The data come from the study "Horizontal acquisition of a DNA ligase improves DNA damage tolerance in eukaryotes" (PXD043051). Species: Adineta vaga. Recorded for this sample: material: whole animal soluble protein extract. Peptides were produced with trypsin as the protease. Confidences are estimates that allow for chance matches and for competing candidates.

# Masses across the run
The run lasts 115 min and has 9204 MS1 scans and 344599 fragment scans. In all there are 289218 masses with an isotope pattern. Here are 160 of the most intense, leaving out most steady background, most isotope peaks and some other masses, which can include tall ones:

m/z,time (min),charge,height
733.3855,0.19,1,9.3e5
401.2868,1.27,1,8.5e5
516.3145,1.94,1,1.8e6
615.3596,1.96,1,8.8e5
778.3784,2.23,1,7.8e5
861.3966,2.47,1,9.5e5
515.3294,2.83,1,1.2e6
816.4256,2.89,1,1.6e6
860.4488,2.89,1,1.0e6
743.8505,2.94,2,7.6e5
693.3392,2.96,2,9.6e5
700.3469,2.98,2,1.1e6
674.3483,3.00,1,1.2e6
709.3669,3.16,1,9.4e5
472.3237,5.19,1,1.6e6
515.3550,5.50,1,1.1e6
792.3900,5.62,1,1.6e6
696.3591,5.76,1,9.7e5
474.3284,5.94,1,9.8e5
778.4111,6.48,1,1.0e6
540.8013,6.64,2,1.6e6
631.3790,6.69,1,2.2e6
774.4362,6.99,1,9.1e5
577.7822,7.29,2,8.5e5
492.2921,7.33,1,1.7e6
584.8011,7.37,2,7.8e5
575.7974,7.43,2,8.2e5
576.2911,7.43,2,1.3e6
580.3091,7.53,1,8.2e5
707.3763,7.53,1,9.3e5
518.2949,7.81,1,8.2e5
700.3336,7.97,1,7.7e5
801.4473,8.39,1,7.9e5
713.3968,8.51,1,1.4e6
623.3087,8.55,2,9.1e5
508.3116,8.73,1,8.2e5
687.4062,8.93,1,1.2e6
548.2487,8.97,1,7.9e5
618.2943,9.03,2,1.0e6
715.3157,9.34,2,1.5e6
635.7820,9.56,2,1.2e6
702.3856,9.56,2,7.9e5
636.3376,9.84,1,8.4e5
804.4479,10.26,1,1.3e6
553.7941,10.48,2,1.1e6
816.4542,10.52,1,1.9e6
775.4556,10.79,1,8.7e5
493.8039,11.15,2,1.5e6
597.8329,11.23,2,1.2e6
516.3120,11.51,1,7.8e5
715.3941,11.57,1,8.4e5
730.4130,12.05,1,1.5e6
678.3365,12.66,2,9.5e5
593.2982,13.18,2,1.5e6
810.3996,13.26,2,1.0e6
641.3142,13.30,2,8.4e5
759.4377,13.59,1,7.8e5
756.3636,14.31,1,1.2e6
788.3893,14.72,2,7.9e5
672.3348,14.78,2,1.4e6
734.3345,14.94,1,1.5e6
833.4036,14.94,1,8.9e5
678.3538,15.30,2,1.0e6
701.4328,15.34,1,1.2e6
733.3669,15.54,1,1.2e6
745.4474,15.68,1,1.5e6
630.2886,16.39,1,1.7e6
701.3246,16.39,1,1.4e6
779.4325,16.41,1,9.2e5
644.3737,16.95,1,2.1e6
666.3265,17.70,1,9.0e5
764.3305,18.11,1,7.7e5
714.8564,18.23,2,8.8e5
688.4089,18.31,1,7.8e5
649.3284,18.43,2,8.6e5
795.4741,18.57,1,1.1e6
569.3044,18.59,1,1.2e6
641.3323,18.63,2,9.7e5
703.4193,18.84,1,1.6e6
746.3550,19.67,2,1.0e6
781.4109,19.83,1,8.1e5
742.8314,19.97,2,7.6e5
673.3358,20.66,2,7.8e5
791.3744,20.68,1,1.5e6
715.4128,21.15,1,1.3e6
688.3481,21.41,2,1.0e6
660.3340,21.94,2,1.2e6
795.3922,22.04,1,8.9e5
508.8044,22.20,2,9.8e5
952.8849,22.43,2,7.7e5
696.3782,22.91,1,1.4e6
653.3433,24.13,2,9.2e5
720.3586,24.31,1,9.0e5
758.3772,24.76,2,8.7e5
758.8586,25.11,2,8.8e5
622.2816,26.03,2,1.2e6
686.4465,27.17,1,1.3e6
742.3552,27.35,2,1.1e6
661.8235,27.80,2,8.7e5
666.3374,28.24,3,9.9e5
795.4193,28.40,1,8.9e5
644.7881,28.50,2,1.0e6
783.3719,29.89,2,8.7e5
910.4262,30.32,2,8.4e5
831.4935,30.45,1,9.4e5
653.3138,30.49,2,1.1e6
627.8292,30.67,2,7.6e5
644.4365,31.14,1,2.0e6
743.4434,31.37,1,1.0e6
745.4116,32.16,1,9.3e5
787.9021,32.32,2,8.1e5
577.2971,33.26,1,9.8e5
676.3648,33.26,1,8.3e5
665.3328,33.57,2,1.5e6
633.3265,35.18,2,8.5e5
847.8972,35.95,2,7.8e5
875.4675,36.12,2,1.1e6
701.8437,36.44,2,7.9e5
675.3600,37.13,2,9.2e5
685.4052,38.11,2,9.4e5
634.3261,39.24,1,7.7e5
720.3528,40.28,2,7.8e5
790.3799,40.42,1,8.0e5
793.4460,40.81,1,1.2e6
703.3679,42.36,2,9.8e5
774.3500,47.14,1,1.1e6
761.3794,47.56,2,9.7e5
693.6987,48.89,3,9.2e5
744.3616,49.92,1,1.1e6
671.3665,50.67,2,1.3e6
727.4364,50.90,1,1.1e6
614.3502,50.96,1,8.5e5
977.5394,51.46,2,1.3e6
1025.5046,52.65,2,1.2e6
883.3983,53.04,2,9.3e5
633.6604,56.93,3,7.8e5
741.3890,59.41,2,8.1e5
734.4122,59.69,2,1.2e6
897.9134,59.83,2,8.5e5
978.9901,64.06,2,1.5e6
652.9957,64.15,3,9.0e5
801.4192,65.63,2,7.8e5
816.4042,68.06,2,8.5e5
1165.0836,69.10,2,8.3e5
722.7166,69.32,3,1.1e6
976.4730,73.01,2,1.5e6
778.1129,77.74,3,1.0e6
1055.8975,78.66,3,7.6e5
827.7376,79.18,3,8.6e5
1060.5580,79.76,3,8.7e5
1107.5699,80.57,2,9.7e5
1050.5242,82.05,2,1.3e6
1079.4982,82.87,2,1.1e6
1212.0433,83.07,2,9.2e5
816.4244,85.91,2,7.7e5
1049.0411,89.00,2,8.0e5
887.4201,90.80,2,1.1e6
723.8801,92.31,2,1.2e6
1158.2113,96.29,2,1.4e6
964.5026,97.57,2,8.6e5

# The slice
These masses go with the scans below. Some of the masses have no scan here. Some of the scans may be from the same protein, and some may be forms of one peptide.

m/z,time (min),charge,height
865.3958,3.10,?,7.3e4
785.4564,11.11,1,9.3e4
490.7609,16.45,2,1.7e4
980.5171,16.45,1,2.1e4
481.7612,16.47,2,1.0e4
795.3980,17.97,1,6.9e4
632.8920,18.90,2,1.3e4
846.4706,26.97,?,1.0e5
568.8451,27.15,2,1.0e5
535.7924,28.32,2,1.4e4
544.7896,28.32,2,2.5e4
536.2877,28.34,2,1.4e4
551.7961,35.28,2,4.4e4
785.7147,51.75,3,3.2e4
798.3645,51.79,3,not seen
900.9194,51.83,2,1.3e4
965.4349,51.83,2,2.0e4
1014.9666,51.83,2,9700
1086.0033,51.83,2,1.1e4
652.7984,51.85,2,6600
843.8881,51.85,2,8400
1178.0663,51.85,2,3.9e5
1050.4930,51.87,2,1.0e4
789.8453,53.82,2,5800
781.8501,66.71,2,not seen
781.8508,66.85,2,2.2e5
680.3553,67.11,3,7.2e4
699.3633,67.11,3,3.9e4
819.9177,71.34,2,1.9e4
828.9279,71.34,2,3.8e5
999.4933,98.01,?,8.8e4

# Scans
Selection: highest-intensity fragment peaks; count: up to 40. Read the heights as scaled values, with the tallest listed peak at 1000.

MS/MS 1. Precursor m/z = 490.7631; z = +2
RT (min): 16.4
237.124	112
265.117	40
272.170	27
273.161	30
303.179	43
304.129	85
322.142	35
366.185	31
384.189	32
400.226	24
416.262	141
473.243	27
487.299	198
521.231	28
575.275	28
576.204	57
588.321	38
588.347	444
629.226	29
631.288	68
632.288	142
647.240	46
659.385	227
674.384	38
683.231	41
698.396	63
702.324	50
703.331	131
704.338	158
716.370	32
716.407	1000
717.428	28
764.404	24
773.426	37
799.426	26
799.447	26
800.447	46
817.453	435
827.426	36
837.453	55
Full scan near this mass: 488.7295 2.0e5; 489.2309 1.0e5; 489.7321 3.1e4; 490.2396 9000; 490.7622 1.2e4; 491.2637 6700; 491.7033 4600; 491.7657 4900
Top candidate: YTGATAIAGR
Estimated confidence: 99%
Matched peaks: 303.179 (y3) | 416.262 (y4) | 487.299 (y5) | 588.347 (y6) | 659.385 (y7) | 716.407 (y8) | 817.453 (y9) | 265.117 (b2) | 322.142 (b3) | 698.396 (y8-H2O) | 799.447 (y9-H2O) | 400.226 (y9-H2O²⁺) | 304.129 (b3-H2O) | 237.124 (a2)

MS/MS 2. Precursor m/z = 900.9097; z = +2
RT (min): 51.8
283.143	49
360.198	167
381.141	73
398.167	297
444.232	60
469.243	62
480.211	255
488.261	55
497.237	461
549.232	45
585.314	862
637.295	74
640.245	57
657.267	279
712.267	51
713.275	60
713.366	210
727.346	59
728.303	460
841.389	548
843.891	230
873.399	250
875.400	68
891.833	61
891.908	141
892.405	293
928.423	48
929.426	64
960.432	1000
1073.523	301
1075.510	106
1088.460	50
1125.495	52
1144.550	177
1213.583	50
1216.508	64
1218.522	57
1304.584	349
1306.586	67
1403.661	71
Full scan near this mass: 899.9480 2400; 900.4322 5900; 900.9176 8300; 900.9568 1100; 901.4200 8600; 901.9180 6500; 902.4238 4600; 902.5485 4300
Top candidate: NPADVC[+57.0215]AISC[+57.0215]QPQGQR
Estimated confidence: 99%
Matched peaks: 360.198 (y3) | 488.261 (y4) | 585.314 (y5) | 713.366 (y6) | 873.399 (y7) | 960.432 (y8) | 1073.523 (y9) | 1144.550 (y10) | 1304.584 (y11) | 1403.661 (y12) | 843.891 (y15²⁺) | 283.143 (b3) | 398.167 (b4) | 497.237 (b5) | 657.267 (b6) | 728.303 (b7) | 841.389 (b8) | 928.423 (b9) | 1088.460 (b10) | 1216.508 (b11) | 381.141 (b4-NH3) | 480.211 (b5-NH3) | 640.245 (b6-NH3) | 469.243 (a5) | 891.908 (p-H2O²⁺) | 892.405 (p-NH3²⁺) | 444.232 (int VC[+57.0215]AI)

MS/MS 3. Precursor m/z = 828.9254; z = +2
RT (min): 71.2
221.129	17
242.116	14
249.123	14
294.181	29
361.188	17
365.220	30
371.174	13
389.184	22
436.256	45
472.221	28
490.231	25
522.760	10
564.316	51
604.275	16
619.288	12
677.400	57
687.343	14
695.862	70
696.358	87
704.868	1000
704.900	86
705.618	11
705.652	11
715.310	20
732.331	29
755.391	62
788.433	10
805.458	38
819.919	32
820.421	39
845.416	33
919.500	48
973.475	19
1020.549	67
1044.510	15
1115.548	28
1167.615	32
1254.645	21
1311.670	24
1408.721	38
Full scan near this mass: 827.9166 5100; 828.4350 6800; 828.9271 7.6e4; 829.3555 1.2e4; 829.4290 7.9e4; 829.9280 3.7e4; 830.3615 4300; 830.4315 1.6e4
Top candidate: FTPGSFTNQIQAAFK
Estimated confidence: 99%
Matched peaks: 294.181 (y2) | 365.220 (y3) | 436.256 (y4) | 564.316 (y5) | 677.400 (y6) | 805.458 (y7) | 919.500 (y8) | 1020.549 (y9) | 1167.615 (y10) | 1254.645 (y11) | 1311.670 (y12) | 1408.721 (y13) | 704.868 (y13²⁺) | 755.391 (y14²⁺) | 249.123 (b2) | 490.231 (b5) | 788.433 (y7-NH3) | 695.862 (y13-H2O²⁺) | 696.358 (y13-NH3²⁺) | 472.221 (b5-H2O) | 619.288 (b6-H2O) | 221.129 (a2) | 819.919 (p-H2O²⁺) | 242.116 (int PGS) | 389.184 (int PGSF) | 604.275 (int PGSFTN) | 820.421 (p-H2O²⁺ 13C)

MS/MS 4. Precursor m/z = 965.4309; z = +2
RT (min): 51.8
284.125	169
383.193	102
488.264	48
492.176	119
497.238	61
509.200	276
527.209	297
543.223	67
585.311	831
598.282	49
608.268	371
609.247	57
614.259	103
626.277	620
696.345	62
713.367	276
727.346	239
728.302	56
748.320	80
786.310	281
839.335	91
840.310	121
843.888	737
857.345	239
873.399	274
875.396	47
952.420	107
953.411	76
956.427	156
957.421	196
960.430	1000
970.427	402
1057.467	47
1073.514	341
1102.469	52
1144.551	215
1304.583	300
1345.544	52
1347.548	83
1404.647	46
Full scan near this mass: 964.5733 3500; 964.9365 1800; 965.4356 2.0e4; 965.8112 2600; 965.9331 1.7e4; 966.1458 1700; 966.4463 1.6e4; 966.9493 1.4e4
Compared with scan 2, the neutral mass is about 129.04 Da heavier. The peaks in common include that scan's y5, y6, y7, y8, y9, y10, y11 and y15²⁺. Shifted by that mass: that scan's b4 to 527.209 (b5 here), b5 to 626.277 (b6 here), b6 to 786.310 (b7 here), b7 to 857.345 (b8 here), b8 to 970.427 (b9 here).
Top candidate: ENPADVC[+57.0215]AISC[+57.0215]QPQGQR
Estimated confidence: 99%
Matched peaks: 585.311 (y5) | 713.367 (y6) | 873.399 (y7) | 960.430 (y8) | 1073.514 (y9) | 1144.551 (y10) | 1304.583 (y11) | 843.888 (y15²⁺) | 527.209 (b5) | 626.277 (b6) | 786.310 (b7) | 857.345 (b8) | 970.427 (b9) | 1057.467 (b10) | 1345.544 (b12) | 696.345 (y6-NH3) | 509.200 (b5-H2O) | 608.268 (b6-H2O) | 609.247 (b6-NH3) | 839.335 (b8-H2O) | 952.420 (b9-H2O) | 953.411 (b9-NH3) | 598.282 (a6) | 956.427 (p-H2O²⁺) | 284.125 (int PAD) | 383.193 (int PADV) | 543.223 (int PADVC[+57.0215]) | 614.259 (int PADVC[+57.0215]A)

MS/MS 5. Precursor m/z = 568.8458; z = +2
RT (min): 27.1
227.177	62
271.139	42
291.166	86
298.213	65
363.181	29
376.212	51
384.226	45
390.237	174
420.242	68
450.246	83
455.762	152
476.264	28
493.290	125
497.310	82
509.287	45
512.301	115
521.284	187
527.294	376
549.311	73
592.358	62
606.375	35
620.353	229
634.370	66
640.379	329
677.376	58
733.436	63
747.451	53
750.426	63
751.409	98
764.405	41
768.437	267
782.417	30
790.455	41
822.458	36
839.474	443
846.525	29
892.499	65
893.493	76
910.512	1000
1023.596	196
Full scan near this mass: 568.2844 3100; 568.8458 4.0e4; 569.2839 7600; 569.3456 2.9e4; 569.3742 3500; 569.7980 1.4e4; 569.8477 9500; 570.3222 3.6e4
Top candidate: ILAAQLHVGSK
Estimated confidence: 99%
Matched peaks: 291.166 (y3) | 390.237 (y4) | 527.294 (y5) | 640.379 (y6) | 768.437 (y7) | 839.474 (y8) | 420.242 (y8²⁺) | 910.512 (y9) | 455.762 (y9²⁺) | 1023.596 (y10) | 512.301 (y10²⁺) | 227.177 (b2) | 298.213 (b3) | 497.310 (b5) | 747.451 (b7) | 846.525 (b8) | 509.287 (y5-H2O) | 750.426 (y7-H2O) | 751.409 (y7-NH3) | 376.212 (y7-NH3²⁺) | 892.499 (y9-H2O) | 893.493 (y9-NH3) | 271.139 (int AAQ) | 384.226 (int LAAQ) | 450.246 (int AQLH)

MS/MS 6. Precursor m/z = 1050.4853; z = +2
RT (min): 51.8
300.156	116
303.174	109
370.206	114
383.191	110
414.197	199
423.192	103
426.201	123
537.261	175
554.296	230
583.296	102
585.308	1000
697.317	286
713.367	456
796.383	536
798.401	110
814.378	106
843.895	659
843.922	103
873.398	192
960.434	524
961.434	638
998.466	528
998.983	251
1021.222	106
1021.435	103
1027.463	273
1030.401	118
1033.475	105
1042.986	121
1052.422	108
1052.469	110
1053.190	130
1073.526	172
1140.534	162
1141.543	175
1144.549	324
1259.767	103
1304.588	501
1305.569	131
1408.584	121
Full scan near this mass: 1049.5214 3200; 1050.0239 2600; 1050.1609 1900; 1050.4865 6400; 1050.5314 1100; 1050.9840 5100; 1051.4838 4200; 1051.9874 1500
Against scan 4, the neutral mass is about 170.11 Da heavier. Shared peaks include scan 4's y5, y6, y7, y8, y9, y10, y11 and y15²⁺. Shifted by that mass: that scan's b5 to 697.317 (b7 here), b6 to 796.383 (b8 here), b8 to 1027.463 (b10 here), b9 to 1140.534 (b11 here).
Top candidate: AVENPADVC[+57.0215]AISC[+57.0215]QPQGQR
Estimated confidence: 99%
Matched peaks: 303.174 (y2) | 585.308 (y5) | 713.367 (y6) | 873.398 (y7) | 960.434 (y8) | 1073.526 (y9) | 537.261 (y9²⁺) | 1144.549 (y10) | 1304.588 (y11) | 843.895 (y15²⁺) | 300.156 (b3) | 414.197 (b4) | 697.317 (b7) | 796.383 (b8) | 1027.463 (b10) | 1140.534 (b11) | 383.191 (int PADV) | 961.434 (y8 13C) | 1141.543 (b11 13C)

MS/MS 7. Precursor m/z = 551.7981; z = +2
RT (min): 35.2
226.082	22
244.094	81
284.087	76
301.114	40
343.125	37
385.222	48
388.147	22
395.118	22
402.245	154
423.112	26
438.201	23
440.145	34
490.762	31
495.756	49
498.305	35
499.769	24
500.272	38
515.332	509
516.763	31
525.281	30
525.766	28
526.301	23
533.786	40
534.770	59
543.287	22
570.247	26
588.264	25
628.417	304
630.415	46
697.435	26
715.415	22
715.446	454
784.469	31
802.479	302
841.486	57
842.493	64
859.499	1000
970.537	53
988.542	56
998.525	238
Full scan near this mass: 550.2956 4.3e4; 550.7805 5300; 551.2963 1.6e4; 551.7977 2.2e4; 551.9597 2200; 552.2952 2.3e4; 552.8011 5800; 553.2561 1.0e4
Top candidate: NEGSSIINVR[+14.0157]
Estimated confidence: 85%
Matched peaks: 402.245 (y3) | 515.332 (y4) | 628.417 (y5) | 715.446 (y6) | 802.479 (y7) | 859.499 (y8) | 988.542 (y9) | 244.094 (b2) | 301.114 (b3) | 388.147 (b4) | 588.264 (b6) | 385.222 (y3-NH3) | 498.305 (y4-NH3) | 697.435 (y6-H2O) | 784.469 (y7-H2O) | 841.486 (y8-H2O) | 970.537 (y9-H2O) | 226.082 (b2-H2O) | 284.087 (b3-NH3) | 570.247 (b6-H2O) | 543.287 (p-NH3²⁺)

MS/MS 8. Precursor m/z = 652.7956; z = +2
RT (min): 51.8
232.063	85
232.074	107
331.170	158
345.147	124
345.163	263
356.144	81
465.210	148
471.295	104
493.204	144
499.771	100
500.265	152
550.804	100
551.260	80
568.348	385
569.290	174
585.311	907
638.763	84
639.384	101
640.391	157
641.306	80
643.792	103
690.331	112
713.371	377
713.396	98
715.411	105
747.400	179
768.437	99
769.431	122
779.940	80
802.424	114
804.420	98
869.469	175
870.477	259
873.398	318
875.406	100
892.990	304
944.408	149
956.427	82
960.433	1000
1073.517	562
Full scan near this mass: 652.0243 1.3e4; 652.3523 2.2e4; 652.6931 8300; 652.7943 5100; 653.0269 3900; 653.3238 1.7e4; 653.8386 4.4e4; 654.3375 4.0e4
Relative to scan 2, this peptide measures about 496.23 Da lighter. The peaks in common include scan 2's y5, y6, y7, y8 and y9. Shifted by that mass: scan 2's b7 to 232.074 (b2 here), b8 to 345.163 (b3 here).
Top candidate: C[+57.0215]AISC[+57.0215]QPQGQR
Estimated confidence: 99%
Matched peaks: 585.311 (y5) | 713.371 (y6) | 873.398 (y7) | 960.433 (y8) | 1073.517 (y9) | 232.074 (b2) | 345.163 (b3) | 643.792 (p-H2O²⁺)

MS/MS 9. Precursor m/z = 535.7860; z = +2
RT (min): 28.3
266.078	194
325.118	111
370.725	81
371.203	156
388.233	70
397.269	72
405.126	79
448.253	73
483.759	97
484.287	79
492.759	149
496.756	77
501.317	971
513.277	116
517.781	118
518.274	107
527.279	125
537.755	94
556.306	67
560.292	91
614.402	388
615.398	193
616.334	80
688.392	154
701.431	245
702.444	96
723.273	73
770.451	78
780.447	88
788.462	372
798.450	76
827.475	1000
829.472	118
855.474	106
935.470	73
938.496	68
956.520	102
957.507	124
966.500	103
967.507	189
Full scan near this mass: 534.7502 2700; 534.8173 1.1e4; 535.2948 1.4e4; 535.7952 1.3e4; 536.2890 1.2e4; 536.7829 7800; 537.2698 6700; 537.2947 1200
Against scan 7, the neutral mass is about 32.02 Da lighter. Moved by the same mass: scan 7's y7 to 770.451, y8 to 827.475, y9 to 956.520.
Top candidate: NEGS[-18.0106]SIINVR
Estimated confidence: 75%
Matched peaks: 388.233 (y3) | 501.317 (y4) | 614.402 (y5) | 701.431 (y6) | 770.451 (y7) | 827.475 (y8) | 956.520 (y9) | 371.203 (y3-NH3) | 484.287 (y4-NH3) | 527.279 (p-NH3²⁺)

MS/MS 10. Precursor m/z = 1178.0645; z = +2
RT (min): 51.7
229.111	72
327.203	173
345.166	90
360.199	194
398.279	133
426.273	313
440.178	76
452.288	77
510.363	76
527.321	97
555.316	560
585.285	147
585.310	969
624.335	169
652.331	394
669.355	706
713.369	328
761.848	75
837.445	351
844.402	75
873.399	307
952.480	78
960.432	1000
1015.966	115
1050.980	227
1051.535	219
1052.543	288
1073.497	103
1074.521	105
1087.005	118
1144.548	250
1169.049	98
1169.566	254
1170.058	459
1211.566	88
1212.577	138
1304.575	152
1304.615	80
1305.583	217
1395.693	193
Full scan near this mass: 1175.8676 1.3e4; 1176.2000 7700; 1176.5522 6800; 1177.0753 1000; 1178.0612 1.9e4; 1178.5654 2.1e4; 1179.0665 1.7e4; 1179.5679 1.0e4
Relative to scan 6, this peptide measures about 255.16 Da heavier. The two peak together, so the shorter may have broken off the longer in the ion source. Recurring here: scan 6's y5, y6, y7, y8, y10 and y11. Shifted by that mass: that scan's b3 to 555.316 (b6 here), b4 to 669.355 (b7 here), b7 to 952.480 (b10 here), b8 to 1051.535 (b11 here), b11 to 1395.693 (b14 here).
Top candidate: AIAAVENPADVC[+57.0215]AISC[+57.0215]QPQGQR
Estimated confidence: 99%
Matched peaks: 360.199 (y3) | 585.310 (y5) | 713.369 (y6) | 873.399 (y7) | 960.432 (y8) | 1144.548 (y10) | 1304.575 (y11) | 327.203 (b4) | 426.273 (b5) | 555.316 (b6) | 669.355 (b7) | 837.445 (b9) | 952.480 (b10) | 1051.535 (b11) | 1211.566 (b12) | 1395.693 (b14) | 652.331 (b7-NH3) | 398.279 (a5) | 527.321 (a6) | 1169.049 (p-H2O²⁺) | 1052.543 (b11 13C) | 1305.583 (y11 13C)

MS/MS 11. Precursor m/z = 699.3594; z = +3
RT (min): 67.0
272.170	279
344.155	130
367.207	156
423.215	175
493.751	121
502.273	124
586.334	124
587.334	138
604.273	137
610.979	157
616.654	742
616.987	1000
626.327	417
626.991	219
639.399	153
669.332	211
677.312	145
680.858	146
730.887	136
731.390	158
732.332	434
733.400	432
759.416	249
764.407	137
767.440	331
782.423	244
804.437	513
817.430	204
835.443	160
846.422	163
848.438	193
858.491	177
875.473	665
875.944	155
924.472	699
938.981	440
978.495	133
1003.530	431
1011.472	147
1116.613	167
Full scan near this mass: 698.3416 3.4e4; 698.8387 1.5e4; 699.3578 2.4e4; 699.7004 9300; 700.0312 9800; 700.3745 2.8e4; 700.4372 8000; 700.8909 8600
Relative to scan 3, the neutral mass is about 439.22 Da heavier. Shifted by that mass: that scan's y2 to 733.400 (y5 here), y3 to 804.437 (y6 here), y4 to 875.473 (y7 here), y5 to 1003.530 (y8 here), y6 to 1116.613 (y9 here).
Top candidate: FTPGSFTNQIQAAFK[+57.0215]EPR
Estimated confidence: 70%
Matched peaks: 272.170 (y2) | 586.334 (y4) | 733.400 (y5) | 367.207 (y5²⁺) | 804.437 (y6) | 875.473 (y7) | 1003.530 (y8) | 502.273 (y8²⁺) | 1116.613 (y9) | 875.944 (y15²⁺) | 924.472 (y16²⁺) | 616.654 (y16³⁺) | 848.438 (b15²⁺) | 493.751 (y8-NH3²⁺) | 344.155 (int TNQ) | 604.273 (int PGSFTN) | 616.987 (y16³⁺ 13C)

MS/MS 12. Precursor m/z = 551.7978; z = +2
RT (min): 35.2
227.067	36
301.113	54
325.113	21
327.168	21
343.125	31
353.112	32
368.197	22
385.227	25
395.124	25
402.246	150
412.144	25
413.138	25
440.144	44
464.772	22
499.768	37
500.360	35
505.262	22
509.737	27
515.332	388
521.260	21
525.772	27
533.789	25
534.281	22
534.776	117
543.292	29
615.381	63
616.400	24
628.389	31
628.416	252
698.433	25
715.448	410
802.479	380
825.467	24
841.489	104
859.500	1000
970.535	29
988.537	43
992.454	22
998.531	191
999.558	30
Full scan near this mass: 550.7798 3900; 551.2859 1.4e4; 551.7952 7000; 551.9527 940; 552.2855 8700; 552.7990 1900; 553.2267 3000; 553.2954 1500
Same precursor as scan 7 and at about the same time. Recurring here: that scan's b3, y3, y4, y5, y6, y7, y8 and y9.
Top candidate: NEGSSIINVR[+14.0157]
Estimated confidence: 85%
Matched peaks: 402.246 (y3) | 515.332 (y4) | 628.416 (y5) | 715.448 (y6) | 802.479 (y7) | 859.500 (y8) | 988.537 (y9) | 301.113 (b3) | 841.489 (y8-H2O) | 970.535 (y9-H2O) | 227.067 (b2-NH3)

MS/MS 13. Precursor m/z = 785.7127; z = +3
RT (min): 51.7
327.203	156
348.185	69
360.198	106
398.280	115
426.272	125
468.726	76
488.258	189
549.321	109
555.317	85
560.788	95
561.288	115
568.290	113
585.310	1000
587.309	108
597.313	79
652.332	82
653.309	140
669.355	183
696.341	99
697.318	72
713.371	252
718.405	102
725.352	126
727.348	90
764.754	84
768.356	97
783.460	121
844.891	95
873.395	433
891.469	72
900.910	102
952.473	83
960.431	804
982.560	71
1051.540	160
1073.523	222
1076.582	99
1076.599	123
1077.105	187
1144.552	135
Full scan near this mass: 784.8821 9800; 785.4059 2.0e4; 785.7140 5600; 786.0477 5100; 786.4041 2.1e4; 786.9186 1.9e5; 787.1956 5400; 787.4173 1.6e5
The same neutral mass as scan 10, in a different charge state and at about the same time. The peaks in common include that scan's b10, b11, y3, y5, y6, y7, y8 and y10.
Top candidate: AIAAVENPADVC[+57.0215]AISC[+57.0215]QPQGQR
Estimated confidence: 99%
Matched peaks: 360.198 (y3) | 488.258 (y4) | 585.310 (y5) | 713.371 (y6) | 873.395 (y7) | 960.431 (y8) | 1073.523 (y9) | 1144.552 (y10) | 900.910 (y16²⁺) | 327.203 (b4) | 426.272 (b5) | 555.317 (b6) | 669.355 (b7) | 952.473 (b10) | 1051.540 (b11) | 568.290 (y5-NH3) | 696.341 (y6-NH3) | 652.332 (b7-NH3)

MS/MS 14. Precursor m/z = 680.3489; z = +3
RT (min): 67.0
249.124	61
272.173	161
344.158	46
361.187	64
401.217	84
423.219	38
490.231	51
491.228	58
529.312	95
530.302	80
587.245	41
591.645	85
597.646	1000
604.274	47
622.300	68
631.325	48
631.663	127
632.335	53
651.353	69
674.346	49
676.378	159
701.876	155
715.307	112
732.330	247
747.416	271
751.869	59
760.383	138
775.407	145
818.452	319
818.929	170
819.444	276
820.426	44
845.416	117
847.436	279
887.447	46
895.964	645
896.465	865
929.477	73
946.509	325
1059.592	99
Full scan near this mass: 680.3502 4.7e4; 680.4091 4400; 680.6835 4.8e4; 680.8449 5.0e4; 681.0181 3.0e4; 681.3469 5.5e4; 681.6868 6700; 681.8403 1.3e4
Relative to scan 3, this peptide measures about 382.19 Da heavier. Recurring here: that scan's b2 and b5. Moved by the same mass: scan 3's y2 to 676.378 (y5 here), y3 to 747.416 (y6 here), y4 to 818.452 (y7 here), y5 to 946.509 (y8 here), y6 to 1059.592 (y9 here).
Top candidate: FTPGSFTNQIQAAFKEPR
Estimated confidence: 99%
Matched peaks: 272.173 (y2) | 401.217 (y3) | 529.312 (y4) | 676.378 (y5) | 747.416 (y6) | 818.452 (y7) | 946.509 (y8) | 1059.592 (y9) | 530.302 (y9²⁺) | 651.353 (y11²⁺) | 701.876 (y12²⁺) | 775.407 (y13²⁺) | 818.929 (y14²⁺) | 847.436 (y15²⁺) | 895.964 (y16²⁺) | 597.646 (y16³⁺) | 631.325 (y17³⁺) | 249.124 (b2) | 490.231 (b5) | 929.477 (y8-NH3) | 887.447 (y16-NH3²⁺) | 674.346 (p-H2O³⁺) | 344.158 (int TNQ) | 491.228 (int FTNQ) | 604.274 (int PGSFTN) | 896.465 (y16²⁺ 13C)

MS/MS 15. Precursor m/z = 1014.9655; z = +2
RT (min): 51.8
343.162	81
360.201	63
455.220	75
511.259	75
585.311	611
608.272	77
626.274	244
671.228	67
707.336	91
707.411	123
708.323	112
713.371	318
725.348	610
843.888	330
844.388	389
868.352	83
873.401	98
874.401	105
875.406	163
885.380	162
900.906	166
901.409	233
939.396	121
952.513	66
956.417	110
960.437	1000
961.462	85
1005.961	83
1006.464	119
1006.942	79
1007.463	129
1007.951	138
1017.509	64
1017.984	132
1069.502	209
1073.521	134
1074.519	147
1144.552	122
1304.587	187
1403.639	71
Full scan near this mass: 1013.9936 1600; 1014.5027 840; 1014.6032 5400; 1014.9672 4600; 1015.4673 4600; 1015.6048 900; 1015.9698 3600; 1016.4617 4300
Compared with scan 6, this peptide measures about 71.04 Da lighter. Recurring here: scan 6's y5, y6, y7, y8, y9, y10, y11 and y15²⁺. Shifted by that mass: that scan's b4 to 343.162 (b3 here), b7 to 626.274 (b6 here), b8 to 725.348 (b7 here), b10 to 956.417 (b9 here), b11 to 1069.502 (b10 here).
Top candidate: VENPADVC[+57.0215]AISC[+57.0215]QPQGQR
Estimated confidence: 99%
Matched peaks: 360.201 (y3) | 585.311 (y5) | 713.371 (y6) | 873.401 (y7) | 960.437 (y8) | 1073.521 (y9) | 1144.552 (y10) | 1304.587 (y11) | 1403.639 (y12) | 843.888 (y15²⁺) | 900.906 (y16²⁺) | 343.162 (b3) | 511.259 (b5) | 626.274 (b6) | 725.348 (b7) | 885.380 (b8) | 956.417 (b9) | 1069.502 (b10) | 608.272 (b6-H2O) | 707.336 (b7-H2O) | 708.323 (b7-NH3) | 868.352 (b8-NH3) | 939.396 (b9-NH3) | 1005.961 (p-H2O²⁺) | 1006.464 (p-NH3²⁺) | 844.388 (y15²⁺ 13C) | 874.401 (y7 13C) | 901.409 (y16²⁺ 13C) | 1074.519 (y9 13C)

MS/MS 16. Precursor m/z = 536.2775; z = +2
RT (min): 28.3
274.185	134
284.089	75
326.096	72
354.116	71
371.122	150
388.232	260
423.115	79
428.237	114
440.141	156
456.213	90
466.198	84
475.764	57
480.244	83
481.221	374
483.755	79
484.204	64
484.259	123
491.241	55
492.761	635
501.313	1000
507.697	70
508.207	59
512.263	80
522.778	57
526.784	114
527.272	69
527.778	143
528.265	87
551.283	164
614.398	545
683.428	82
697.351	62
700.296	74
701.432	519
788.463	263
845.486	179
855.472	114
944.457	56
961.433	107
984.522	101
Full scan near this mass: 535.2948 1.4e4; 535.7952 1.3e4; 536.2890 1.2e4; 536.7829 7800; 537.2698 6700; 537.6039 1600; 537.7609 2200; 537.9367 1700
Top candidate: N[-17.0265]EGSSIINVR
Estimated confidence: 75%
Matched peaks: 274.185 (y2) | 388.232 (y3) | 501.313 (y4) | 614.398 (y5) | 701.432 (y6) | 788.463 (y7) | 845.486 (y8) | 284.089 (b3) | 371.122 (b4) | 683.428 (y6-H2O) | 440.141 (b5-H2O) | 527.272 (p-H2O²⁺)

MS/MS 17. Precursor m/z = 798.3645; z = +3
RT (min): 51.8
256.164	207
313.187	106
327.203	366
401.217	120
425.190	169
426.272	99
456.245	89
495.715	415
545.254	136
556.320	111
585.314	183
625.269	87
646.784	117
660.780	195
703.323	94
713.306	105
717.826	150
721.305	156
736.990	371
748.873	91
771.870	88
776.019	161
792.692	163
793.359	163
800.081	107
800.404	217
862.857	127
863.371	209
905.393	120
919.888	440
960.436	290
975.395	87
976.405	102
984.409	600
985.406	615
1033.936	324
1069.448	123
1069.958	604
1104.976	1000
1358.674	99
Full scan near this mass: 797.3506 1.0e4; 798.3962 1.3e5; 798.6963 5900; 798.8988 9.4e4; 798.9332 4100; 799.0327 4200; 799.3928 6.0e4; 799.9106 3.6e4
Top candidate: AIAAVENPADVC[+57.0215]AISC[+57.0215]QPQGQR + a potassium ion in place of a proton (+37.956 Da) (site open)
Estimated confidence: 40%
Matched peaks: 585.314 (y5) | 960.436 (y8) | 862.857 (y15²⁺) | 919.888 (y16²⁺) | 984.409 (y17²⁺) | 1033.936 (y18²⁺) | 1069.448 (y19²⁺) | 713.306 (y19³⁺) | 1104.976 (y20²⁺) | 736.990 (y20³⁺) | 256.164 (b3) | 327.203 (b4) | 426.272 (b5) | 975.395 (y17-H2O²⁺) | 792.692 (p-NH3³⁺)

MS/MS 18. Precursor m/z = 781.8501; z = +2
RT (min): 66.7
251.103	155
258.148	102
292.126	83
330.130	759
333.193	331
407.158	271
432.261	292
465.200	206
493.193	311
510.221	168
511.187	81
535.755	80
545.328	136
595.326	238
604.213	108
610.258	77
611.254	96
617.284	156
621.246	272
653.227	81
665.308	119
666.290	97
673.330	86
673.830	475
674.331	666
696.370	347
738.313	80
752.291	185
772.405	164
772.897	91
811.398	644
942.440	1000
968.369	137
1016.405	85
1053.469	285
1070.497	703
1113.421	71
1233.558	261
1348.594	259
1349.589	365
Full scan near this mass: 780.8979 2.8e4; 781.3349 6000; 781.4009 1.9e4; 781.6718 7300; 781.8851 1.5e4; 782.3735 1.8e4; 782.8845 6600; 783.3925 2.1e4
Top candidate: DVDYQMDTYVWK
Estimated confidence: 99%
Matched peaks: 333.193 (y2) | 432.261 (y3) | 595.326 (y4) | 696.370 (y5) | 811.398 (y6) | 942.440 (y7) | 1070.497 (y8) | 535.755 (y8²⁺) | 1233.558 (y9) | 617.284 (y9²⁺) | 1348.594 (y10) | 330.130 (b3) | 493.193 (b4) | 621.246 (b5) | 752.291 (b6) | 968.369 (b8) | 1053.469 (y8-NH3) | 666.290 (y10-NH3²⁺) | 1113.421 (b9-H2O) | 465.200 (a4) | 407.158 (int DYQ) | 511.187 (int MDTY) | 1349.589 (y10 13C)

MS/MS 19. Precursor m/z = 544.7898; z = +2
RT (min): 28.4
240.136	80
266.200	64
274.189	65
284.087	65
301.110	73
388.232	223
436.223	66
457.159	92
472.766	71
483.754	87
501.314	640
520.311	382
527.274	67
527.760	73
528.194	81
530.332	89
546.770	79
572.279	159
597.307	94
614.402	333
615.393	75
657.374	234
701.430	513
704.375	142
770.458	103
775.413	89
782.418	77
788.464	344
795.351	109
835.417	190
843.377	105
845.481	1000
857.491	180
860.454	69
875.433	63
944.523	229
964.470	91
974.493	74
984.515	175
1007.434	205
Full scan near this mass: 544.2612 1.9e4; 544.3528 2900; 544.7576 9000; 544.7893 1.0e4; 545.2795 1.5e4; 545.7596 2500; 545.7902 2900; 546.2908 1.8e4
Compared with scan 12, this peptide measures about 14.02 Da lighter. Shared peaks include that scan's b3. Moved by the same mass: that scan's y3 to 388.232, y4 to 501.314, y5 to 614.402, y6 to 701.430, y7 to 788.464.
Top candidate: NEGSSIINVR
Estimated confidence: 99%
Matched peaks: 274.189 (y2) | 388.232 (y3) | 501.314 (y4) | 614.402 (y5) | 701.430 (y6) | 788.464 (y7) | 845.481 (y8) | 301.110 (b3) | 770.458 (y7-H2O) | 284.087 (b3-NH3) | 457.159 (b5-H2O)

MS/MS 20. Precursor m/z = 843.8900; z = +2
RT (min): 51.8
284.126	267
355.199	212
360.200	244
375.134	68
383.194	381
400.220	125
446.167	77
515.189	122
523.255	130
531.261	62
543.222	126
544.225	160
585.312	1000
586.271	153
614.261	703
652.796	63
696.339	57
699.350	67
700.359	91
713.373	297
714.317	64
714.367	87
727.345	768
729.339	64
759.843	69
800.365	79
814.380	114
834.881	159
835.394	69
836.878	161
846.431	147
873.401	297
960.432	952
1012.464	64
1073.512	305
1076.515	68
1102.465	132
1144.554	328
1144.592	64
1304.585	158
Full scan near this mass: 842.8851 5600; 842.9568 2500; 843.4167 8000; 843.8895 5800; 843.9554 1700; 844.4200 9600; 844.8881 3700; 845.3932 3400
Relative to scan 2, the neutral mass is about 114.04 Da lighter. The peaks in common include scan 2's y3, y5, y6, y7, y8, y9, y10 and y11. Shifted by that mass: scan 2's b4 to 284.126 (b3 here), b5 to 383.194 (b4 here), b6 to 543.222 (b5 here), b7 to 614.261 (b6 here), b8 to 727.345 (b7 here).
Top candidate: PADVC[+57.0215]AISC[+57.0215]QPQGQR
Estimated confidence: 99%
Matched peaks: 360.200 (y3) | 585.312 (y5) | 713.373 (y6) | 873.401 (y7) | 960.432 (y8) | 1073.512 (y9) | 1144.554 (y10) | 1304.585 (y11) | 652.796 (y11²⁺) | 759.843 (y13²⁺) | 284.126 (b3) | 383.194 (b4) | 543.222 (b5) | 614.261 (b6) | 727.345 (b7) | 814.380 (b8) | 1102.465 (b10) | 696.339 (y6-NH3) | 355.199 (a4) | 586.271 (a6) | 699.350 (a7) | 834.881 (p-H2O²⁺) | 375.134 (int DVC[+57.0215])

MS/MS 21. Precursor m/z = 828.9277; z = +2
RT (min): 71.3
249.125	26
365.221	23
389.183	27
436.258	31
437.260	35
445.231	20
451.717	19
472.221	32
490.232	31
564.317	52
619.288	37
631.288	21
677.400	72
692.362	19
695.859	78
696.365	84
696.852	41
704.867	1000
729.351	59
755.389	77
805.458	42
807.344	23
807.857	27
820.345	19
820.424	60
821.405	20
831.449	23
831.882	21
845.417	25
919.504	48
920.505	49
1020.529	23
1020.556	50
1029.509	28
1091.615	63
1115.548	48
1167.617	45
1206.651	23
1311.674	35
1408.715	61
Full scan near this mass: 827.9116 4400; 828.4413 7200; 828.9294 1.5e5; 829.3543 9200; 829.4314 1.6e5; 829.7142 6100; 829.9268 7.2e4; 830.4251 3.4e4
The same precursor as scan 3 and at about the same time. Shared peaks include scan 3's y7, y8, y9, y10, y12, y13, y13²⁺ and y14²⁺.
Top candidate: FTPGSFTNQIQAAFK
Estimated confidence: 99%
Matched peaks: 365.221 (y3) | 436.258 (y4) | 564.317 (y5) | 677.400 (y6) | 805.458 (y7) | 919.504 (y8) | 1020.556 (y9) | 1167.617 (y10) | 1311.674 (y12) | 1408.715 (y13) | 704.867 (y13²⁺) | 755.389 (y14²⁺) | 249.125 (b2) | 490.232 (b5) | 695.859 (y13-H2O²⁺) | 472.221 (b5-H2O) | 619.288 (b6-H2O) | 389.183 (int PGSF) | 696.365 (y13-H2O²⁺ 13C) | 920.505 (y8 13C)

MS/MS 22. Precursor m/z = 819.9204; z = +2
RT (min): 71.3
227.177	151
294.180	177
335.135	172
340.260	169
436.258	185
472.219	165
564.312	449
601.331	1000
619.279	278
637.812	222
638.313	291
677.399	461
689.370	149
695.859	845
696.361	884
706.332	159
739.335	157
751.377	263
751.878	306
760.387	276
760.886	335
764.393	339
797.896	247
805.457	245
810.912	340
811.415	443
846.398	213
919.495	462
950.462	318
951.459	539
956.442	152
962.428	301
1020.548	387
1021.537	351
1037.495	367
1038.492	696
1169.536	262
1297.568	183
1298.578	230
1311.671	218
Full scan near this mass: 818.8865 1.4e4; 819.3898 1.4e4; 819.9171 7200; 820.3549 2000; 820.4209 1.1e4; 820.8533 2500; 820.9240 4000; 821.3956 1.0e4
Top candidate: FTPGS[-18.0106]FTNQIQAAFK
Estimated confidence: 40%
Lower-ranked matches: FT[-18.0106]PGSFTNQIQAAFK 20%
Positional isomers that this scan does not fully resolve.
Matched peaks (best match): 294.180 (y2) | 436.258 (y4) | 564.312 (y5) | 677.399 (y6) | 805.457 (y7) | 919.495 (y8) | 1020.548 (y9) | 695.859 (y13²⁺) | 472.219 (b5) | 619.279 (b6) | 962.428 (b9) | 810.912 (p-H2O²⁺) | 811.415 (p-NH3²⁺) | 696.361 (y13²⁺ 13C)

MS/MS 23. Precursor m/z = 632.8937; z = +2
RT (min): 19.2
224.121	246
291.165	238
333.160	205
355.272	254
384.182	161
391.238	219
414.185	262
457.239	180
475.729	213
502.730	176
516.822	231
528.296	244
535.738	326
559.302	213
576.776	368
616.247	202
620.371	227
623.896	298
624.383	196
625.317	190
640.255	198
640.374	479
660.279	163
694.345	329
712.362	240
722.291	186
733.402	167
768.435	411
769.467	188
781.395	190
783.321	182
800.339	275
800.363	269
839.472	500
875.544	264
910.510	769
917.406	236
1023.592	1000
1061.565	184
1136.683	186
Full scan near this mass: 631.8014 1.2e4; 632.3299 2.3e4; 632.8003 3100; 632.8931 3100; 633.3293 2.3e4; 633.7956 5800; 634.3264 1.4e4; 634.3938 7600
Compared with scan 5, the neutral mass is about 128.10 Da heavier. Recurring here: scan 5's y3, y6, y7, y8, y9 and y10. Moved by the same mass: that scan's b2 to 355.272 (b3 here), b7 to 875.544 (b8 here).
Top candidate: KILAAQLHVGSK
Estimated confidence: 99%
Matched peaks: 291.165 (y3) | 640.374 (y6) | 768.435 (y7) | 839.472 (y8) | 910.510 (y9) | 1023.592 (y10) | 1136.683 (y11) | 355.272 (b3) | 875.544 (b8) | 624.383 (p-NH3²⁺)

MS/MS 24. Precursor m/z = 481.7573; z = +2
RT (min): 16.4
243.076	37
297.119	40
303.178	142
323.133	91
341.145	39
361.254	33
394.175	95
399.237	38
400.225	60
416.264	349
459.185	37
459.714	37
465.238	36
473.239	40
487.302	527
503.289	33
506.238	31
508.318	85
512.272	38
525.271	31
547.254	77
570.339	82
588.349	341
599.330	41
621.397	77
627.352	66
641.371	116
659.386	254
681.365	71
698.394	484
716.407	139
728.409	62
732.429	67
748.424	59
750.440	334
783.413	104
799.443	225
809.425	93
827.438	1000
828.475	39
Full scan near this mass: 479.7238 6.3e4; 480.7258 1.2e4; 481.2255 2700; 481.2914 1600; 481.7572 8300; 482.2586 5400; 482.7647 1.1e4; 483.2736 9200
Against scan 1, this peptide measures about 18.01 Da lighter. Recurring here: scan 1's y3, y4, y5, y6, y7 and y8. Moved by the same mass: that scan's y9 to 799.443.
Top candidate: YT[-18.0106]GATAIAGR
Estimated confidence: 75%
Matched peaks: 303.178 (y3) | 416.264 (y4) | 487.302 (y5) | 588.349 (y6) | 659.386 (y7) | 716.407 (y8) | 799.443 (y9) | 400.225 (y9²⁺) | 547.254 (b6) | 399.237 (y4-NH3) | 570.339 (y6-H2O) | 641.371 (y7-H2O) | 698.394 (y8-H2O) | 473.239 (p-NH3²⁺)

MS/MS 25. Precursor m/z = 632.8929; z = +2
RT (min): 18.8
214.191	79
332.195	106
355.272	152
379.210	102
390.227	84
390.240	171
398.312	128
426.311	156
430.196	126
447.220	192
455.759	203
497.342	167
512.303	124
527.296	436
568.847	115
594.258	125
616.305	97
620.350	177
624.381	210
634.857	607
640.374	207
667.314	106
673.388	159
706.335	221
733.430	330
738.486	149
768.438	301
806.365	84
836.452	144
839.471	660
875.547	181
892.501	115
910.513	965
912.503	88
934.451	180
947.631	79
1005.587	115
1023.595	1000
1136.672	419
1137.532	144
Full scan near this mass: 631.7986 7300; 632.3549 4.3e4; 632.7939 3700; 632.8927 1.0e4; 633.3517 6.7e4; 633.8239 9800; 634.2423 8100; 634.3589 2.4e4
Same precursor as scan 23 and at about the same time. Shared peaks include that scan's b3, b8, y6, y7, y8, y9, y10 and y11.
Top candidate: KILAAQLHVGSK
Estimated confidence: 99%
Matched peaks: 390.240 (y4) | 527.296 (y5) | 640.374 (y6) | 768.438 (y7) | 839.471 (y8) | 910.513 (y9) | 455.759 (y9²⁺) | 1023.595 (y10) | 512.303 (y10²⁺) | 1136.672 (y11) | 568.847 (y11²⁺) | 355.272 (b3) | 426.311 (b4) | 497.342 (b5) | 738.486 (b7) | 875.547 (b8) | 892.501 (y9-H2O) | 1005.587 (y10-H2O) | 214.191 (a2) | 398.312 (a4) | 624.381 (p-NH3²⁺) | 379.210 (int QLH)

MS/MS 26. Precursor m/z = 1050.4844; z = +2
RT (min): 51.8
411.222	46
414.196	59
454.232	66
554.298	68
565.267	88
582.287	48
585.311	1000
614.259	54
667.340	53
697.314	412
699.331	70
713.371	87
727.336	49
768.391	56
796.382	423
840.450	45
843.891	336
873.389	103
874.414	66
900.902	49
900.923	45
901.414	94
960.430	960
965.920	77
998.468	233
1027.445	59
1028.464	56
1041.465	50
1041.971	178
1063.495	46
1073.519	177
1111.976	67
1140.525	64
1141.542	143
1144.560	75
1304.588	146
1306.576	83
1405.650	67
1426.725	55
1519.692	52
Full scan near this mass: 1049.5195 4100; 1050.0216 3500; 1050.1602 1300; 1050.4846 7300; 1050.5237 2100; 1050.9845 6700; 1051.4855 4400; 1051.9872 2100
Same precursor as scan 6 and at about the same time. Shared peaks include scan 6's y5, y6, y7, y8, y9, y10, y11 and y15²⁺.
Top candidate: AVENPADVC[+57.0215]AISC[+57.0215]QPQGQR
Estimated confidence: 99%
Matched peaks: 585.311 (y5) | 713.371 (y6) | 873.389 (y7) | 960.430 (y8) | 1073.519 (y9) | 1144.560 (y10) | 1304.588 (y11) | 843.891 (y15²⁺) | 900.902 (y16²⁺) | 414.196 (b4) | 582.287 (b6) | 697.314 (b7) | 796.382 (b8) | 1027.445 (b10) | 1140.525 (b11) | 565.267 (b6-NH3) | 768.391 (a8) | 1041.465 (p-H2O²⁺) | 1041.971 (p-NH3²⁺) | 614.259 (int PADVC[+57.0215]A)

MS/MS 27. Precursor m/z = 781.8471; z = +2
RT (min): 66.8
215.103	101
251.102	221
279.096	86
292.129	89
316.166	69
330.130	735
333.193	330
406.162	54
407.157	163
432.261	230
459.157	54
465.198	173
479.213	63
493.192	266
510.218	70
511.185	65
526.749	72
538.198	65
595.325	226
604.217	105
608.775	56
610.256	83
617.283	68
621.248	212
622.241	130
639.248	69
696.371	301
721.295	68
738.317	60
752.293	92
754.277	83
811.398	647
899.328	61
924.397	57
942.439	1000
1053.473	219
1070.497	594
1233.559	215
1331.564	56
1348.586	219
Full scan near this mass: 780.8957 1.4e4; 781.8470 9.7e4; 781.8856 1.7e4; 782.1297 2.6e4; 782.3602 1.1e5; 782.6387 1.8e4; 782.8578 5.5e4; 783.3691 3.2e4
The same precursor as scan 18 and at about the same time. Recurring here: scan 18's y4, y5, y6, y7, y8, y9, y9²⁺ and y10.
Top candidate: DVDYQMDTYVWK
Estimated confidence: 99%
Matched peaks: 333.193 (y2) | 432.261 (y3) | 595.325 (y4) | 696.371 (y5) | 811.398 (y6) | 942.439 (y7) | 1070.497 (y8) | 1233.559 (y9) | 617.283 (y9²⁺) | 1348.586 (y10) | 215.103 (b2) | 330.130 (b3) | 493.192 (b4) | 621.248 (b5) | 752.293 (b6) | 316.166 (y2-NH3) | 1053.473 (y8-NH3) | 526.749 (y8-H2O²⁺) | 608.775 (y9-NH3²⁺) | 1331.564 (y10-NH3) | 465.198 (a4) | 251.102 (int DY-CO) | 279.096 (int DY) | 292.129 (int YQ) | 407.157 (int DYQ) | 479.213 (int DTYV) | 511.185 (int MDTY) | 538.198 (int DYQM)

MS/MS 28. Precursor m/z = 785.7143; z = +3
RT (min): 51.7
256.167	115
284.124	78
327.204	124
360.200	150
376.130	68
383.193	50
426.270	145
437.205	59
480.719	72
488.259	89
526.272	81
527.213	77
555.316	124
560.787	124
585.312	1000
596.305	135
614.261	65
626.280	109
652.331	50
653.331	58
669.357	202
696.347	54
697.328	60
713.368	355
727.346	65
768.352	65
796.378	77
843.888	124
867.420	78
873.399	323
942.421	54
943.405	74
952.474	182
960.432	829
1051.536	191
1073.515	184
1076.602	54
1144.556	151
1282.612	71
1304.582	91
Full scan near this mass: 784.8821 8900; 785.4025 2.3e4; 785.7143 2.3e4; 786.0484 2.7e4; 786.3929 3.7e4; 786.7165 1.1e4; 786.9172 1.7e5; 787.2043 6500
The same precursor as scan 13 and at about the same time. Shared peaks include scan 13's y3, y4, y5, y6, y7, y8, y9 and y10.
Top candidate: AIAAVENPADVC[+57.0215]AISC[+57.0215]QPQGQR
Estimated confidence: 99%
Matched peaks: 360.200 (y3) | 488.259 (y4) | 585.312 (y5) | 713.368 (y6) | 873.399 (y7) | 437.205 (y7²⁺) | 960.432 (y8) | 480.719 (y8²⁺) | 1073.515 (y9) | 1144.556 (y10) | 1304.582 (y11) | 843.888 (y15²⁺) | 256.167 (b3) | 327.204 (b4) | 426.270 (b5) | 555.316 (b6) | 669.357 (b7) | 952.474 (b10) | 1051.536 (b11) | 1282.612 (b13) | 696.347 (y6-NH3) | 942.421 (y8-H2O) | 943.405 (y8-NH3) | 652.331 (b7-NH3) | 284.124 (int PAD) | 376.130 (int SC[+57.0215]Q) | 383.193 (int PADV) | 614.261 (int PADVC[+57.0215]A)

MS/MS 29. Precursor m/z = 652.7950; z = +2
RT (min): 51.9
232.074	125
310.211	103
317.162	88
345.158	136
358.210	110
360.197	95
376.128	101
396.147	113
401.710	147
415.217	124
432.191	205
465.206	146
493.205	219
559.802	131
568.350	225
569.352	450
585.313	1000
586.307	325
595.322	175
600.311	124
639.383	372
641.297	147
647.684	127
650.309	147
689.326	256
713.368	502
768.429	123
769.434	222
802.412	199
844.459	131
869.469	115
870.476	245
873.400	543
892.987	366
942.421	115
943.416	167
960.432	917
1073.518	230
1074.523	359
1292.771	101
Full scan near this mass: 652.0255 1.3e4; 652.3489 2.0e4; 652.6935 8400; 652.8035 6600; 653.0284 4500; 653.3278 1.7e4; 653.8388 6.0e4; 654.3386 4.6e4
The same precursor as scan 8 and at about the same time. Recurring here: scan 8's b2, b3, y5, y6, y7, y8 and y9.
Top candidate: C[+57.0215]AISC[+57.0215]QPQGQR
Estimated confidence: 99%
Matched peaks: 360.197 (y3) | 585.313 (y5) | 713.368 (y6) | 873.400 (y7) | 960.432 (y8) | 1073.518 (y9) | 232.074 (b2) | 345.158 (b3) | 432.191 (b4) | 942.421 (y8-H2O) | 317.162 (a3) | 376.128 (int SC[+57.0215]Q)

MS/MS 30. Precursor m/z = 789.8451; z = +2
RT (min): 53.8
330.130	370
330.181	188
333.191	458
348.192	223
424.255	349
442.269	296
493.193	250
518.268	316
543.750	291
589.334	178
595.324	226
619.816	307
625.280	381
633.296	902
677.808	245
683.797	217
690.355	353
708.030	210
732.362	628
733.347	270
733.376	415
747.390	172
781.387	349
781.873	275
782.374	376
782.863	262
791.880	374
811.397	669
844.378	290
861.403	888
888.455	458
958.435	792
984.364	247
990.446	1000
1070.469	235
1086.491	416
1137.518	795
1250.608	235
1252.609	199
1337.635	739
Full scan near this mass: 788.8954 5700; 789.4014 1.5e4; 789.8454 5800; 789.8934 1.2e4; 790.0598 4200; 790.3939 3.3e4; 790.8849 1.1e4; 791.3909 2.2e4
Against scan 18, the neutral mass is about 15.99 Da heavier. Shared peaks include that scan's b3, b4, y2, y4 and y6. Moved by the same mass, divided by the ion's charge: that scan's b8 to 984.364, y7 to 958.435, y8 to 1086.491, y8²⁺ to 543.750, y9²⁺ to 625.280.
Top candidate: DVDYQM[+15.9949]DTYVWK
Estimated confidence: 99%
Matched peaks: 333.191 (y2) | 595.324 (y4) | 811.397 (y6) | 958.435 (y7) | 1086.491 (y8) | 543.750 (y8²⁺) | 625.280 (y9²⁺) | 330.130 (b3) | 493.193 (b4) | 984.364 (b8)

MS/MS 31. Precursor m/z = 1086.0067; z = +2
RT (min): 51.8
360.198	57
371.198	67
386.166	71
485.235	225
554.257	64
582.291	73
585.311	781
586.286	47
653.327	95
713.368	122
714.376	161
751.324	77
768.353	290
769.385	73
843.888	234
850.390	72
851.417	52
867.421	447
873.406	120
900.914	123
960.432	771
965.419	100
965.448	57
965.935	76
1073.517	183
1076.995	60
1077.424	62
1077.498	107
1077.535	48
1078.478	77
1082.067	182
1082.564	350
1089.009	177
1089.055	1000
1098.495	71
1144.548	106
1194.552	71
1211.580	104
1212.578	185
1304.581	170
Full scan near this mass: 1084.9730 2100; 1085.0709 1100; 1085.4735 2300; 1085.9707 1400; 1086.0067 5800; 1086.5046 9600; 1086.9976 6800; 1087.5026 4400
Relative to scan 6, this peptide measures about 71.04 Da heavier. Shared peaks include scan 6's y5, y6, y7, y8, y9, y10, y11 and y15²⁺. Moved by the same mass: that scan's b3 to 371.198 (b4 here), b4 to 485.235 (b5 here), b7 to 768.353 (b8 here), b8 to 867.421 (b9 here), b10 to 1098.495 (b11 here).
Top candidate: AAVENPADVC[+57.0215]AISC[+57.0215]QPQGQR
Estimated confidence: 99%
Matched peaks: 360.198 (y3) | 585.311 (y5) | 713.368 (y6) | 873.406 (y7) | 960.432 (y8) | 1073.517 (y9) | 1144.548 (y10) | 1304.581 (y11) | 843.888 (y15²⁺) | 900.914 (y16²⁺) | 965.419 (y17²⁺) | 371.198 (b4) | 485.235 (b5) | 582.291 (b6) | 653.327 (b7) | 768.353 (b8) | 867.421 (b9) | 1098.495 (b11) | 1211.580 (b12) | 751.324 (b8-NH3) | 850.390 (b9-NH3) | 1194.552 (b12-NH3) | 1076.995 (p-H2O²⁺) | 1077.498 (p-NH3²⁺)

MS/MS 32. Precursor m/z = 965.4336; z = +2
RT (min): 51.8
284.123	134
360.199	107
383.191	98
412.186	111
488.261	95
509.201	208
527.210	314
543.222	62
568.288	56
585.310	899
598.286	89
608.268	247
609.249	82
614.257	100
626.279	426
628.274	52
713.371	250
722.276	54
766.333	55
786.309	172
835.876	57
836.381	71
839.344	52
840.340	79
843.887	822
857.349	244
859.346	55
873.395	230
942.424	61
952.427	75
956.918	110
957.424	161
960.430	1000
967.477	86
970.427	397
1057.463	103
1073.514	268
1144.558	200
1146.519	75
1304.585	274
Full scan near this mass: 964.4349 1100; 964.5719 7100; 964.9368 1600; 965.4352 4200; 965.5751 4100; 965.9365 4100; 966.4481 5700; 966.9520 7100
The same precursor as scan 4 and at about the same time. Shared peaks include that scan's y5, y6, y7, y8, y9, y10, y11 and y15²⁺.
Top candidate: ENPADVC[+57.0215]AISC[+57.0215]QPQGQR
Estimated confidence: 99%
Matched peaks: 360.199 (y3) | 488.261 (y4) | 585.310 (y5) | 713.371 (y6) | 873.395 (y7) | 960.430 (y8) | 1073.514 (y9) | 1144.558 (y10) | 1304.585 (y11) | 843.887 (y15²⁺) | 412.186 (b4) | 527.210 (b5) | 626.279 (b6) | 786.309 (b7) | 857.349 (b8) | 970.427 (b9) | 1057.463 (b10) | 568.288 (y5-NH3) | 942.424 (y8-H2O) | 509.201 (b5-H2O) | 608.268 (b6-H2O) | 609.249 (b6-NH3) | 839.344 (b8-H2O) | 952.427 (b9-H2O) | 598.286 (a6) | 956.918 (p-NH3²⁺) | 284.123 (int PAD) | 383.191 (int PADV) | 543.222 (int PADVC[+57.0215]) | 614.257 (int PADVC[+57.0215]A) | 957.424 (p-NH3²⁺ 13C)

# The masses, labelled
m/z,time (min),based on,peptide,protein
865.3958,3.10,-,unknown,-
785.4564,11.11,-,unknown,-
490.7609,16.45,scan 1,YTGATAIAGR,Small ribosomal subunit protein uS2 (A0A815IT48)
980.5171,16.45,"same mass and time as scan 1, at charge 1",YTGATAIAGR,Small ribosomal subunit protein uS2 (A0A815IT48)
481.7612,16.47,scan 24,YT[-18.0106]GATAIAGR (uncertain),"Small ribosomal subunit protein uS2 (A0A815IT48), if the peptide is right"
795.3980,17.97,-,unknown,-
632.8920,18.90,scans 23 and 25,KILAAQLHVGSK,Small ribosomal subunit protein uS2 (A0A815IT48)
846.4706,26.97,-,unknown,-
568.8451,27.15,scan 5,ILAAQLHVGSK,Small ribosomal subunit protein uS2 (A0A815IT48)
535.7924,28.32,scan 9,NEGS[-18.0106]SIINVR (uncertain),"Small ribosomal subunit protein uS2 (A0A815IT48), if the peptide is right"
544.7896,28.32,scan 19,NEGSSIINVR,Small ribosomal subunit protein uS2 (A0A815IT48)
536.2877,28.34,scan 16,N[-17.0265]EGSSIINVR (uncertain),"Small ribosomal subunit protein uS2 (A0A815IT48), if the peptide is right"
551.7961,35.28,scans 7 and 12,NEGSSIINVR[+14.0157],Small ribosomal subunit protein uS2 (A0A815IT48)
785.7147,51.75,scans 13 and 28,AIAAVENPADVC[+57.0215]AISC[+57.0215]QPQGQR,Small ribosomal subunit protein uS2 (A0A815IT48)
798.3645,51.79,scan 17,AIAAVENPADVC[+57.0215]AISC[+57.0215]QPQGQR with a potassium ion in place of a proton (+37.956 Da); the site is not settled (only a guess),"Small ribosomal subunit protein uS2 (A0A815IT48), if the peptide is right"
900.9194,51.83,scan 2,NPADVC[+57.0215]AISC[+57.0215]QPQGQR,Small ribosomal subunit protein uS2 (A0A815IT48)
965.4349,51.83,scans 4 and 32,ENPADVC[+57.0215]AISC[+57.0215]QPQGQR,Small ribosomal subunit protein uS2 (A0A815IT48)
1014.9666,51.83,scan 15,VENPADVC[+57.0215]AISC[+57.0215]QPQGQR,Small ribosomal subunit protein uS2 (A0A815IT48)
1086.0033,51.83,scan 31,AAVENPADVC[+57.0215]AISC[+57.0215]QPQGQR,Small ribosomal subunit protein uS2 (A0A815IT48)
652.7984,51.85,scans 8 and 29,C[+57.0215]AISC[+57.0215]QPQGQR,Small ribosomal subunit protein uS2 (A0A815IT48)
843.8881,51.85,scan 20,PADVC[+57.0215]AISC[+57.0215]QPQGQR,Small ribosomal subunit protein uS2 (A0A815IT48)
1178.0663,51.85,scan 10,AIAAVENPADVC[+57.0215]AISC[+57.0215]QPQGQR,Small ribosomal subunit protein uS2 (A0A815IT48)
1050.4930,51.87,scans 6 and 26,AVENPADVC[+57.0215]AISC[+57.0215]QPQGQR,Small ribosomal subunit protein uS2 (A0A815IT48)
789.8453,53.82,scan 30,DVDYQM[+15.9949]DTYVWK,Small ribosomal subunit protein uS2 (A0A815IT48)
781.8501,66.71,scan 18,DVDYQMDTYVWK,Small ribosomal subunit protein uS2 (A0A815IT48)
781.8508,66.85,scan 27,DVDYQMDTYVWK,Small ribosomal subunit protein uS2 (A0A815IT48)
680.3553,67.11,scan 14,FTPGSFTNQIQAAFKEPR,Small ribosomal subunit protein uS2 (A0A815IT48)
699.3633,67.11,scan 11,FTPGSFTNQIQAAFK[+57.0215]EPR (uncertain),"Small ribosomal subunit protein uS2 (A0A815IT48), if the peptide is right"
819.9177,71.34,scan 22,FTPGS[-18.0106]FTNQIQAAFK (only a guess),"Small ribosomal subunit protein uS2 (A0A815IT48), if the peptide is right"
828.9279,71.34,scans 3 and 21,FTPGSFTNQIQAAFK,Small ribosomal subunit protein uS2 (A0A815IT48)
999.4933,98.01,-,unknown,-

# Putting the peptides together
- Scans 1, 2, 3, 4, 5, 6, 7, 8, 10, 12, 13, 14, 15, 18, 19, 20, 21, 23, 25, 26, 27, 28, 29, 30, 31 and 32: 15 peptides of Small ribosomal subunit protein uS2 (JYZ213_LOCUS36076, A0A815IT48, Adineta steineri). These scans cover residues 17-40, 45-54, 66-87 and 95-122 of its 296 residues. Scans 9, 11, 16, 17, 22 and 24 may belong here too.